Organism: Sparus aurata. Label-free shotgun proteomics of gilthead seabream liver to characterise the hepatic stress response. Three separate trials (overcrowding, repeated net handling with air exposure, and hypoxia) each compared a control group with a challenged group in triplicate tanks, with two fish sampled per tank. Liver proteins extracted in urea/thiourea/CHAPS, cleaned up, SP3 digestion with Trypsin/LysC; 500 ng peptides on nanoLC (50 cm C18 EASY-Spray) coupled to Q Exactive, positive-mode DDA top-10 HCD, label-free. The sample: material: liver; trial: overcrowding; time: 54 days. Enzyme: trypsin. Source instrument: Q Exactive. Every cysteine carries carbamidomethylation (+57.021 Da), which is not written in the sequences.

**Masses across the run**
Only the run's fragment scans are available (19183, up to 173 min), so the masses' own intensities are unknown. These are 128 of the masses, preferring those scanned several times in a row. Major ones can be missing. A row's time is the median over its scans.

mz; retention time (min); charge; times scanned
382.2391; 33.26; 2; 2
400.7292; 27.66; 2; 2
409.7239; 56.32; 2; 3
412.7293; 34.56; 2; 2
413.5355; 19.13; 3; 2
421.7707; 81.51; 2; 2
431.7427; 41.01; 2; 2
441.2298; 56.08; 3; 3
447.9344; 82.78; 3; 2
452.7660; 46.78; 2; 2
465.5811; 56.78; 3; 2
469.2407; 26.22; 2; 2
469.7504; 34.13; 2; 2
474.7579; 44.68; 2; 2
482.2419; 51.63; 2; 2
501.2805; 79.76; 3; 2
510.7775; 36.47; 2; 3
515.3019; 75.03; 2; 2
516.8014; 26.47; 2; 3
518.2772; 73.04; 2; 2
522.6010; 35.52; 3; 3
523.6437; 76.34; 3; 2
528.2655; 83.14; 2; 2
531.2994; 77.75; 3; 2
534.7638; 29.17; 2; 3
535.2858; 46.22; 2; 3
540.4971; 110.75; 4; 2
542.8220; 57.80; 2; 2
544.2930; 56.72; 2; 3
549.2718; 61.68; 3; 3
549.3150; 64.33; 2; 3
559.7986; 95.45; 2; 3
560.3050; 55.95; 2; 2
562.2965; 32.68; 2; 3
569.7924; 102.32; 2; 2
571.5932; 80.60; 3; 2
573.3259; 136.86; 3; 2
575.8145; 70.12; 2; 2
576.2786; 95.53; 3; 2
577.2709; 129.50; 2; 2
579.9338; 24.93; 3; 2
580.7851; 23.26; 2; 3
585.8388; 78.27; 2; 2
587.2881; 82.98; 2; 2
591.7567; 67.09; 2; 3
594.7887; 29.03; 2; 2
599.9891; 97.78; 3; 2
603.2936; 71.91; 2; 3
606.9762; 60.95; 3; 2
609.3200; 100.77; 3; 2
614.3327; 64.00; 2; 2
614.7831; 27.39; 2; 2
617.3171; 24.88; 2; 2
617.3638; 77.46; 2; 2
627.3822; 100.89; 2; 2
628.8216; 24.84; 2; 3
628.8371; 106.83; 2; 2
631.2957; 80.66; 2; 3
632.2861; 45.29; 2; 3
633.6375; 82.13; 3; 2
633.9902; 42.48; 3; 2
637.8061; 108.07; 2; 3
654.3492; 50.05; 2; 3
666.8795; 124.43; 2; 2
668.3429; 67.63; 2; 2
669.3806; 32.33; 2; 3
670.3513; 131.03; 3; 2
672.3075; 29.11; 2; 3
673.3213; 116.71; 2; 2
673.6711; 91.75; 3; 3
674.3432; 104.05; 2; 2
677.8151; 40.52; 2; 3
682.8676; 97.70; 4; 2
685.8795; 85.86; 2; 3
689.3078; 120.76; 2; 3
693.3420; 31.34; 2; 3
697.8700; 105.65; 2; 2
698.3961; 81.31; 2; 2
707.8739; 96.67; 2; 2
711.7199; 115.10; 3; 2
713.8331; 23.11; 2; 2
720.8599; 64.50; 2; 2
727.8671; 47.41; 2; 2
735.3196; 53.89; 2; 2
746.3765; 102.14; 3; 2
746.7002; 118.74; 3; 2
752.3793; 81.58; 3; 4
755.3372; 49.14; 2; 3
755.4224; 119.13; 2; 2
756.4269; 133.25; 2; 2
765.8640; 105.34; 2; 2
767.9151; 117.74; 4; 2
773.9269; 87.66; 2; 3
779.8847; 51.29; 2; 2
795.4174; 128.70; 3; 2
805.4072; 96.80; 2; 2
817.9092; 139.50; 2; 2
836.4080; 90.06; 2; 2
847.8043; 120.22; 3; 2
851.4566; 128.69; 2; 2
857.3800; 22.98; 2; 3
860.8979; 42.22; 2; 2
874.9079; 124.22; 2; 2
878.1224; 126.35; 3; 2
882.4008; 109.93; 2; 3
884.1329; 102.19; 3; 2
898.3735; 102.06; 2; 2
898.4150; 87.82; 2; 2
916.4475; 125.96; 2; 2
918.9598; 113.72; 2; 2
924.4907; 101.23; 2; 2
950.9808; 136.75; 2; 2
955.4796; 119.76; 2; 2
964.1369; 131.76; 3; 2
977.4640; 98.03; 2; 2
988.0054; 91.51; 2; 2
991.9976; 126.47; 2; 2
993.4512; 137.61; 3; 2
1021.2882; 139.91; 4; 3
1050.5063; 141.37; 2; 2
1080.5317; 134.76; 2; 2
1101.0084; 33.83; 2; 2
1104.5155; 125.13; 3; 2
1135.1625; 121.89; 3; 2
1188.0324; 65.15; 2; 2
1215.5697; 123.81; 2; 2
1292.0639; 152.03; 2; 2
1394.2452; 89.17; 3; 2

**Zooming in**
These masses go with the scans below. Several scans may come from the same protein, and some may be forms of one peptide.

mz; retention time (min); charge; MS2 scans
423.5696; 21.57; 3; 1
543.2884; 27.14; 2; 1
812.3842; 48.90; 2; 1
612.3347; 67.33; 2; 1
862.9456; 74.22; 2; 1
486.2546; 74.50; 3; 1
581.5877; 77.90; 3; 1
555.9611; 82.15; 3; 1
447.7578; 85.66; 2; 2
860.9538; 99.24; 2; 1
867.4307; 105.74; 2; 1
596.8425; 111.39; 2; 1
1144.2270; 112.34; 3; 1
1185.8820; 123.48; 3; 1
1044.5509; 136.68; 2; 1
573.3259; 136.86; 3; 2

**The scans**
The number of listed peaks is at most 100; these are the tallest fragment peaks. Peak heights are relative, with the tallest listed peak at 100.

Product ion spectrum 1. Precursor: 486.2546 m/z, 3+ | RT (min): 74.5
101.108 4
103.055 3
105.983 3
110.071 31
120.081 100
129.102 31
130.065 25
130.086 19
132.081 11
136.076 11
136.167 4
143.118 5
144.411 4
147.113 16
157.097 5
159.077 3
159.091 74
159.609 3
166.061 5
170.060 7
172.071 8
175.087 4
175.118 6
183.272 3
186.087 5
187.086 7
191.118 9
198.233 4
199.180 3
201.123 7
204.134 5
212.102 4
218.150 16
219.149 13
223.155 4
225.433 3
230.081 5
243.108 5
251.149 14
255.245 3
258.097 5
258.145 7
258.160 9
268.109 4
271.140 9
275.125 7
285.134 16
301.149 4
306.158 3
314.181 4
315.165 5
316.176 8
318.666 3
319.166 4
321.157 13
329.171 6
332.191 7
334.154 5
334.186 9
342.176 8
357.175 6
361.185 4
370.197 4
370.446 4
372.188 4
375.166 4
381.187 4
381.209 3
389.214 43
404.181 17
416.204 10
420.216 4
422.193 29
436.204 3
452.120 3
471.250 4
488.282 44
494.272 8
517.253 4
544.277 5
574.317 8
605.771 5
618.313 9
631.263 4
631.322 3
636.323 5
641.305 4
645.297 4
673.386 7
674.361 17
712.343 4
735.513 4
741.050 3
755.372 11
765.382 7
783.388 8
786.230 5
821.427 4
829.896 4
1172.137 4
Labelled peaks: 147.11 = y1 +K, 218.15 = y2 +A, 332.19 = y3 +N, 389.21 = y4 +G, 488.28 = y5 +V, 674.36 = y6 +W, 821.43 = y7 +F, 285.13 = b2 +FH, 422.19 = b3 +H, 636.32 = b5 +LT, 318.67 = b5++, 783.39 = b6 +F, 129.10 = y1-H2O, 130.09 = y1-NH3, 201.12 = y2-NH3, 314.18 = y3-H2O, 315.17 = y3-NH3, 372.19 = y4-NH3, 329.17 = y6-NH3++, 404.18 = b3-H2O, 618.31 = b5-H2O, 765.38 = b6-H2O, 157.10 = VG internal, 172.07 = GN internal, 186.09 = NA internal, 223.16 = HL-CO internal, 243.11 = GNA internal, 251.15 = HL internal, 271.14 = VGN internal, 275.13 = HH internal, 306.16 = FW-CO internal, 334.15 = FW internal, 342.18 = VGNA internal, 101.11 = immonium K, 110.07 = immonium H, 120.08 = immonium F, 159.09 = immonium W
Peptide call: FHHLTFWVGNAK, near certain, 99%
From: 4-hydroxyphenylpyruvate dioxygenase (hpda, A0A671TRB6)

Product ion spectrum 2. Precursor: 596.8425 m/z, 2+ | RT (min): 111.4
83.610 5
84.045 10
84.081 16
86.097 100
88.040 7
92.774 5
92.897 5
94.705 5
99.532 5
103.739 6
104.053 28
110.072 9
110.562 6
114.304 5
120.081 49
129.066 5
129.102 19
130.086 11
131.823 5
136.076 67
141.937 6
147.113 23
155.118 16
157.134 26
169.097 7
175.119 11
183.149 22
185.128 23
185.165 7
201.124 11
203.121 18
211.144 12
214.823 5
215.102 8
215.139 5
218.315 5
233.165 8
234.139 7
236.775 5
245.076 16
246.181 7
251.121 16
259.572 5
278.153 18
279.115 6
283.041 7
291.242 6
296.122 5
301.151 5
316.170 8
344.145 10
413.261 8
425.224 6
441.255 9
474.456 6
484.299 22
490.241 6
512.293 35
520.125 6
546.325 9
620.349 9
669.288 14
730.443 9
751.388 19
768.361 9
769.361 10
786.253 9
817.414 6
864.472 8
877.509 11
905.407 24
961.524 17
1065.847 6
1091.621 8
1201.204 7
Labelled peaks: 147.11 = y1 +K, 246.18 = y2 +V, 546.33 = y5 +SNV, 730.44 = y7 +AL, 877.51 = y8 +F, 185.13 = b2 +AI, 316.17 = b3 +M, 129.10 = y1-H2O, 130.09 = y1-NH3, 157.13 = a2, 301.15 = SNV internal, 84.08 = immonium K-NH3, 86.10 = immonium L/I, 104.05 = immonium M, 120.08 = immonium F
Peptide call: AIMFALSNVVK, near certain, 99%
From: Vitellogenin domain-containing protein (apobb.1, A0A671W882)

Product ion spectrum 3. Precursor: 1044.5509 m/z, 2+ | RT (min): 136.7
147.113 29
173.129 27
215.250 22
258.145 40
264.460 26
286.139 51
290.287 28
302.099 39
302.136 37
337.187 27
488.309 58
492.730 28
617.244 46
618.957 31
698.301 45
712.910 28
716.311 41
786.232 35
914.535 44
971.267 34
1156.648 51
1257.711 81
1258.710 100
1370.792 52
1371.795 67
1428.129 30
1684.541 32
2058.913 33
Labelled peaks: 147.11 = y1 +K, 488.31 = y4 +LVE, 914.54 = y8, 1156.65 = y10 +LE, 1257.71 = y11 +T, 1370.79 = y12 +I, 286.14 = b3 +LGD, 617.24 = b6 +ESD, 716.31 = b7 +V, 698.30 = b7-H2O, 258.15 = a3, 302.10 = GDE internal, 302.14 = SDV internal, 1258.71 = y11 isotope, 1371.80 = y12 isotope
Peptide call: LGDESDVITLEVNNVLVEK picked at isotope +2, very likely, 90%
From: Transferrin receptor protein 1 (LOC115573414, A0A671UQF5)

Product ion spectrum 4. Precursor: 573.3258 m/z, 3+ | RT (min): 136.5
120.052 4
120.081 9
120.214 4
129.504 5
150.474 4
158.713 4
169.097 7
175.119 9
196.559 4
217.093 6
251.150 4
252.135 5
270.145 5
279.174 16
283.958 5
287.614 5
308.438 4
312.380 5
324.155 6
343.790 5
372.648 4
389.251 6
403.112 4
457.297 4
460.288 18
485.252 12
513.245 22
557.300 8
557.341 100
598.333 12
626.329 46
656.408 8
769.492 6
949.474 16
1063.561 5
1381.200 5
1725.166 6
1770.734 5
Labelled peaks: 175.12 = y1 +R, 389.25 = y3 +TL, 460.29 = y4 +A, 557.34 = y5 +P, 279.17 = y5++, 656.41 = y6 +V, 769.49 = y7 +I, 513.25 = b4, 626.33 = b5 +L, 949.47 = b8 +PPE, 485.25 = a4, 598.33 = a5, 169.10 = PA internal, 251.15 = LH internal, 252.14 = PAT-H2O internal, 270.15 = PAT internal, 324.16 = PPE internal, 120.08 = immonium F
Peptide call: DFLHLPPEIVPATLR, near certain, 99%
From: Ribosomal protein S10 (RPS10, A0A671YT25)

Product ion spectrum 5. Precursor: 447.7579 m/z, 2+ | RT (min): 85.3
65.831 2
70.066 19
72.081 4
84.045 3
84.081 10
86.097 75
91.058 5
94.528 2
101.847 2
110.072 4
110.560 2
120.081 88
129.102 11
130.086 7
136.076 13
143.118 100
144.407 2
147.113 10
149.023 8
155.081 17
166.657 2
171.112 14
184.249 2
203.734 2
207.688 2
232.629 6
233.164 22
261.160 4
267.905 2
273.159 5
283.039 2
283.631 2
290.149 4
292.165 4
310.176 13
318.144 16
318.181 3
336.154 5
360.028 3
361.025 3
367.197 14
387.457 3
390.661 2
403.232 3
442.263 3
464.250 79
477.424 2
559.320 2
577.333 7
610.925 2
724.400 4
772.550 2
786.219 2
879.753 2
Labelled peaks: 147.11 = y1 +K, 310.18 = y2 +Y, 367.20 = y3 +G, 464.25 = y4 +P, 232.63 = y4++, 577.33 = y5 +L, 724.40 = y6 +F, 171.11 = b2 +GL, 318.18 = b3 +F, 129.10 = y1-H2O, 130.09 = y1-NH3, 292.17 = y2-H2O, 143.12 = a2, 155.08 = PG internal, 233.16 = LF-CO internal, 261.16 = LF internal, 318.14 = PGY internal, 70.07 = immonium P, 84.08 = immonium K-NH3, 86.10 = immonium L/I, 120.08 = immonium F, 136.08 = immonium Y
Peptide call: GLFLPGYK, near certain, 99%
From: 4-hydroxyphenylpyruvate dioxygenase (hpda, A0A671TRB6)

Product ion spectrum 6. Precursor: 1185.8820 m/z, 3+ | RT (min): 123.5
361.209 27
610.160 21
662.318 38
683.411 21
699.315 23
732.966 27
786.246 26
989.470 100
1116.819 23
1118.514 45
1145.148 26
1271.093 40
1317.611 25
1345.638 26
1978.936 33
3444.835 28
Labelled peaks: 361.21 = y3 +DVK, 662.32 = y5 +WD, 1118.51 = y9, 1317.61 = y12 +GAA, 989.47 = y18++
Peptide call: EVAPTCATSVSAFQEPPVHETGAAPLMDWDDVK, toss-up, 60%
From: Transferrin receptor protein 1 (LOC115573414, A0A671UQF5), if the peptide is right

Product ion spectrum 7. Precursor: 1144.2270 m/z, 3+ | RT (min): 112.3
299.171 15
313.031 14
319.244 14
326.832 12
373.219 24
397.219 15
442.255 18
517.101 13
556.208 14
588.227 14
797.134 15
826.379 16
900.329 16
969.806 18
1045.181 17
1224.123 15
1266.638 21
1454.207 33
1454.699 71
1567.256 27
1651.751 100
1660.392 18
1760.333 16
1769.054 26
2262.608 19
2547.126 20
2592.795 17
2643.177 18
Labelled peaks: 373.22 = y3 +PTR, 1651.75 = y14, 826.38 = y14++, 1266.64 = y23++, 1454.21 = y26++ +PYD, 299.17 = b3 +GQL, 1454.70 = y26++ isotope
Peptide call: GQLPQPYDSGPLATQIIPAHMNDQNLEEPTR, toss-up, 60%
From: Mannosyltransferase (ALG9, A0A671VD85), if the peptide is right

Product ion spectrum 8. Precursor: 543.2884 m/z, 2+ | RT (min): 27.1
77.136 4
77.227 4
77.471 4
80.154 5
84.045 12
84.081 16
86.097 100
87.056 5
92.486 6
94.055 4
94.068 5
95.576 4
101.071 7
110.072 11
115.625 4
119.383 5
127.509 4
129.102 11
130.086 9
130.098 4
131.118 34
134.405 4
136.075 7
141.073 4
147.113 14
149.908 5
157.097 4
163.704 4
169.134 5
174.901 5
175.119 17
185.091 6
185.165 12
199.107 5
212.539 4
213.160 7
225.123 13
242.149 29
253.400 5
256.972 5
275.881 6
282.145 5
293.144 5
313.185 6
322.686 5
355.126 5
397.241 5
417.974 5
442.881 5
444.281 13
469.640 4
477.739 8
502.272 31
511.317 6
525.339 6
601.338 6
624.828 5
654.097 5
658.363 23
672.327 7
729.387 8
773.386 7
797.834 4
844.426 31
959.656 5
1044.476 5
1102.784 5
Labelled peaks: 175.12 = y1 +R, 502.27 = y5, 601.34 = y6 +V, 658.36 = y7 +G, 773.39 = y8 +D, 844.43 = y9 +A, 242.15 = b2 +LQ, 313.19 = b3 +A, 477.74 = y10-H2O++, 225.12 = b2-NH3, 129.10 = GV-CO internal, 157.10 = GV internal, 84.05 = immonium Q-NH3, 86.10 = immonium L/I, 87.06 = immonium N, 101.07 = immonium Q
Peptide call: LQADGVGGVNR, near certain, 99%
From: Mitochondrial basic amino acids transporter (SLC25A29, A0A671TNL1)

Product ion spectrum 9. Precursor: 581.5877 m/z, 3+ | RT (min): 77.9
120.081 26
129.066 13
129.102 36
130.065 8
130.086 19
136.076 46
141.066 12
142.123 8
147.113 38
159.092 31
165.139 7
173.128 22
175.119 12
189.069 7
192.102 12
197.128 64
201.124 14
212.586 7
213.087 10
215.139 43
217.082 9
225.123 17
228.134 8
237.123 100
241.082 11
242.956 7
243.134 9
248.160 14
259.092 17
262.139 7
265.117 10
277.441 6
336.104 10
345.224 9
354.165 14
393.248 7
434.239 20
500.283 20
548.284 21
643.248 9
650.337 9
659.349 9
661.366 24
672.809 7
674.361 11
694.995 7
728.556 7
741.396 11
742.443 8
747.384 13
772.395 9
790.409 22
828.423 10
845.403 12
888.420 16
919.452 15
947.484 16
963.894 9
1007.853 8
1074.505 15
Labelled peaks: 147.11 = y1 +K, 393.25 = y3 +FV, 197.13 = y3++, 659.35 = y5 +EH, 888.42 = y7 +ND, 1074.51 = y8 +W, 265.12 = b2 +TY, 129.10 = y1-H2O, 130.09 = y1-NH3, 237.12 = a2, 120.08 = immonium F, 136.08 = immonium Y, 159.09 = immonium W
Peptide call: TYGMDTWNDEHFVK, very likely, 90%
From: Transferrin receptor protein 1 (LOC115573414, A0A671UQF5)

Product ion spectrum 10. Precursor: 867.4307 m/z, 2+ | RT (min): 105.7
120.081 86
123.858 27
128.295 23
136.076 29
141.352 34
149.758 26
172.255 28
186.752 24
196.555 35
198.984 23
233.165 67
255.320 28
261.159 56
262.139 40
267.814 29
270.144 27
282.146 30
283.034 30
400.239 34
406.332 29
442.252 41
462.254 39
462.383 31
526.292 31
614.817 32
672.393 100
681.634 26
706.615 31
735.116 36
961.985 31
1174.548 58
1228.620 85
Labelled peaks: 262.14 = y2 +DK, 462.25 = y4 +TV, 672.39 = y6 +PI, 1174.55 = y10, 261.16 = b2 +LF, 233.17 = a2, 120.08 = immonium F
Peptide call: LFEGLEDEEPITVDK, very likely, 90%
From: protein-arginine deiminase (PADI1, A0A671YIK1)

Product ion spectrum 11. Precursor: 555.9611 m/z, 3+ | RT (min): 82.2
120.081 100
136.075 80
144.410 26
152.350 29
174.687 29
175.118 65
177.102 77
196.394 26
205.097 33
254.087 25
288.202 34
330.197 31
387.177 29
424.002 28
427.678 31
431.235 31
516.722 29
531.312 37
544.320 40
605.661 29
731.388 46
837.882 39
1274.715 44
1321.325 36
Labelled peaks: 175.12 = y1 +R, 431.24 = y4 +GAQ, 544.32 = y5 +I, 531.31 = y9++, 731.39 = y13++, 205.10 = b2 +GF, 177.10 = a2, 120.08 = immonium F, 136.08 = immonium Y
Peptide call: GFVDADRYVVIGAQR, very likely, 90%
From: Transferrin receptor protein 1 (LOC115573414, A0A671UQF5)

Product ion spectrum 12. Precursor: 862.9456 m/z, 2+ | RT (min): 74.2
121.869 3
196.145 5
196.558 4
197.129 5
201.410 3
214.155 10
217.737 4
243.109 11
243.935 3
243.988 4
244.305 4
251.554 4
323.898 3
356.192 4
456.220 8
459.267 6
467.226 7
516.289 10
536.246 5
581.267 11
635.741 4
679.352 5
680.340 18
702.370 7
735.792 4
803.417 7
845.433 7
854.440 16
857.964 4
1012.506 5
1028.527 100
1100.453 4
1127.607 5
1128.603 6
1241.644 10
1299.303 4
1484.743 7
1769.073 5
Labelled peaks: 459.27 = y4, 516.29 = y5 +G, 702.37 = y6 +W, 803.42 = y7 +T, 1028.53 = y9 +PQ, 1127.61 = y10 +V, 1241.64 = y11 +N, 356.19 = b4, 467.23 = b5-NH3, 581.27 = b6-NH3, 679.35 = b7-H2O, 680.34 = b7-NH3, 214.16 = a2, 854.44 = prec-NH3++, 197.13 = VP internal, 243.11 = QN internal, 1128.60 = y10 isotope
Peptide call: QLGGQNVPQTWGGINR, near certain, 99%
From: Transferrin receptor protein 1 (LOC115573414, A0A671UQF5)

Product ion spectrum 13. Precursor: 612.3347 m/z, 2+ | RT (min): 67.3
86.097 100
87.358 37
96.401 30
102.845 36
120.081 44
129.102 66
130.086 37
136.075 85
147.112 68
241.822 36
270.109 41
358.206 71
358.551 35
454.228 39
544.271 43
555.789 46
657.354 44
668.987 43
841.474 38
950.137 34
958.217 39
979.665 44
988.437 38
Labelled peaks: 147.11 = y1 +K, 358.21 = y3 +PN, 544.27 = y5 +GE, 657.35 = y6 +L, 841.47 = y8 +AI, 555.79 = y11++ +PGD, 454.23 = b5, 129.10 = y1-H2O, 130.09 = y1-NH3, 270.11 = PGD internal, 86.10 = immonium L/I
Peptide call: LPGDAILGEPNK, near certain, 99%
From: Long-chain specific acyl-CoA dehydrogenase, mitochondrial (ACADL, A0A671WYB1)

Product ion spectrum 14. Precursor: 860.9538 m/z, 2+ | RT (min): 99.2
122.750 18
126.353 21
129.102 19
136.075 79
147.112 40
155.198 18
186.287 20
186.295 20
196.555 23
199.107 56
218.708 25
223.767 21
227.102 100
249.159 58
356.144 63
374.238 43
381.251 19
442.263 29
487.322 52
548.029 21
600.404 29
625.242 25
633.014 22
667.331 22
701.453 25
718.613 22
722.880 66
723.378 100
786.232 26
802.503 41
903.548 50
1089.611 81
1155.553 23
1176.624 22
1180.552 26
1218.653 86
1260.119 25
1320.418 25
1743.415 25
Labelled peaks: 147.11 = y1 +K, 374.24 = y3 +NI, 487.32 = y4 +L, 600.40 = y5 +I, 701.45 = y6 +T, 802.50 = y7 +T, 903.55 = y8 +T, 1089.61 = y10 +GE, 1218.65 = y11 +E, 722.88 = y13++ +PE, 129.10 = y1-H2O, 249.16 = a2, 199.11 = PE-CO internal, 227.10 = PE internal, 356.14 = PEE internal, 442.26 = TILN internal, 136.08 = immonium Y, 723.38 = y13++ isotope
Peptide call: LYPEEGETTTILNIK, near certain, 99%
From: Vitellogenin domain-containing protein (apobb.1, A0A671W882)

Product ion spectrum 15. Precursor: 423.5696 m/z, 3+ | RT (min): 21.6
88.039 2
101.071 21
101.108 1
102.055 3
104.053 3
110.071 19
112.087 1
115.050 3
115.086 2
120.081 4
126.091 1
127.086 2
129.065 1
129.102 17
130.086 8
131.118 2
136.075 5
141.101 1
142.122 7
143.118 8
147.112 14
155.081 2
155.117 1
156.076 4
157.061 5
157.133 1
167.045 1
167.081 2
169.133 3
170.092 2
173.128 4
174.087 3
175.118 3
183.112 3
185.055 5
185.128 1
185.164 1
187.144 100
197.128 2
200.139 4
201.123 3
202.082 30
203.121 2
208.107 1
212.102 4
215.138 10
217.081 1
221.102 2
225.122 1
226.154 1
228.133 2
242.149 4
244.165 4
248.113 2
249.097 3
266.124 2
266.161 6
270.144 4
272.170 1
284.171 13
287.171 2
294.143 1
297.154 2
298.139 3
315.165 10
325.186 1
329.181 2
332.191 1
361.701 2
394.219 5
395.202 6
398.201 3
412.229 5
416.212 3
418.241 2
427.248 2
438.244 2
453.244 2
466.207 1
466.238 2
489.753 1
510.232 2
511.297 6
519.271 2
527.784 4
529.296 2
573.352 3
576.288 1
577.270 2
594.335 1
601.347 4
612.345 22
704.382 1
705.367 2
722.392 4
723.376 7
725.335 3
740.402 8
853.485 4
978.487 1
Labelled peaks: 147.11 = y1 +K, 284.17 = y2 +H, 412.23 = y3 +Q, 511.30 = y4 +V, 612.35 = y5 +T, 740.40 = y6 +Q, 853.49 = y7 +L, 427.25 = y7++, 527.78 = y9++ +SN, 215.14 = b2 +TI, 416.21 = b4 +SN, 529.30 = b5 +L, 129.10 = y1-H2O, 130.09 = y1-NH3, 266.16 = y2-H2O, 394.22 = y3-H2O, 395.20 = y3-NH3, 594.34 = y5-H2O, 722.39 = y6-H2O, 723.38 = y6-NH3, 361.70 = y6-H2O++, 418.24 = y7-H2O++, 519.27 = y9-NH3++, 197.13 = b2-H2O, 398.20 = b4-H2O, 187.14 = a2, 173.13 = IS-CO internal, 174.09 = SN-CO internal, 183.11 = IS-H2O internal, 200.14 = NL-CO internal, 201.12 = IS internal, 202.08 = SN internal, 228.13 = NL internal, 242.15 = LQ internal, 266.12 = QH internal, 297.15 = ISN-H2O internal, 315.17 = ISN internal, 329.18 = QTV internal, 466.24 = TVQH internal, 101.07 = immonium Q, 101.11 = immonium K, 110.07 = immonium H
Peptide call: TISNLQTVQHK, near certain, 99%
From: Long-chain specific acyl-CoA dehydrogenase, mitochondrial (ACADL, A0A671WYB1)

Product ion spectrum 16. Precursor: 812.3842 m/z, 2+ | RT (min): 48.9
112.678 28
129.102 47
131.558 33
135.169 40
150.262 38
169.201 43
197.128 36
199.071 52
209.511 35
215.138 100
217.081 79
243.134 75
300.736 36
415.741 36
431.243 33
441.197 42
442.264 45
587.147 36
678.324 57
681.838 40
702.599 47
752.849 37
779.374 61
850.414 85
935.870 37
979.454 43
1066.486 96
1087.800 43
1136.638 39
Labelled peaks: 678.32 = y6, 779.37 = y7 +T, 850.41 = y8 +A, 979.45 = y9 +E, 1066.49 = y10 +S, 243.13 = b2 +EL, 129.10 = y1-H2O, 441.20 = b4-H2O, 215.14 = a2
Peptide call: ELSEVSEATESTDVK, very likely, 90%
From: N-terminal amino-acid N(alpha)-acetyltransferase NatA (NAA10, A0A671XQ41)

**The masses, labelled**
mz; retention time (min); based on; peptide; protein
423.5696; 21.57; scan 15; TISNLQTVQHK; ACADL
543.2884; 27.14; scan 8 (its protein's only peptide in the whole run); LQADGVGGVNR; SLC25A29 (rests on one peptide)
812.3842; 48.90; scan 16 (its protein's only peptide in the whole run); ELSEVSEATESTDVK; NAA10 (rests on one peptide)
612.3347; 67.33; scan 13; LPGDAILGEPNK; ACADL
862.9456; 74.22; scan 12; QLGGQNVPQTWGGINR; Transferrin receptor protein 1 (A0A671UQF5)
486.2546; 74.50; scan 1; FHHLTFWVGNAK; hpda
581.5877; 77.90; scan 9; TYGMDTWNDEHFVK; Transferrin receptor protein 1 (A0A671UQF5)
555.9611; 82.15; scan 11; GFVDADRYVVIGAQR; Transferrin receptor protein 1 (A0A671UQF5)
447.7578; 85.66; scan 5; GLFLPGYK; hpda
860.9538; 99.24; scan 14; LYPEEGETTTILNIK; apobb.1
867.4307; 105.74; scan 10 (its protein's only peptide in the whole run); LFEGLEDEEPITVDK; PADI1 (rests on one peptide)
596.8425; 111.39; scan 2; AIMFALSNVVK; apobb.1
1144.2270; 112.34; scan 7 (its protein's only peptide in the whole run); GQLPQPYDSGPLATQIIPAHMNDQNLEEPTR (uncertain); ALG9, if the peptide is right (rests on one peptide)
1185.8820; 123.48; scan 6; EVAPTCATSVSAFQEPPVHETGAAPLMDWDDVK (uncertain); Transferrin receptor protein 1 (A0A671UQF5), if the peptide is right
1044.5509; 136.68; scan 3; LGDESDVITLEVNNVLVEK picked at isotope +2; Transferrin receptor protein 1 (A0A671UQF5)
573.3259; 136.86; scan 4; DFLHLPPEIVPATLR; RPS10

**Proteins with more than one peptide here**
- Scans 1 and 5: 2 peptides of 4-hydroxyphenylpyruvate dioxygenase (hpda, A0A671TRB6). These scans cover residues 19-30 and 155-162 of its 395 residues.
- Scans 2 and 14: 2 peptides of Vitellogenin domain-containing protein (apobb.1, A0A671W882). These scans cover residues 121-135 and 416-426 of its 3768 residues.
- Scans 3, 9, 11 and 12: 4 peptides of Transferrin receptor protein 1 (LOC115573414, A0A671UQF5). These scans cover residues 179-192, 347-381 and 392-406 of its 771 residues. Scan 6 may belong here too.
- Scans 13 and 15: 2 peptides of Long-chain specific acyl-CoA dehydrogenase, mitochondrial (ACADL, A0A671WYB1). These scans cover residues 270-281 and 325-335 of its 432 residues.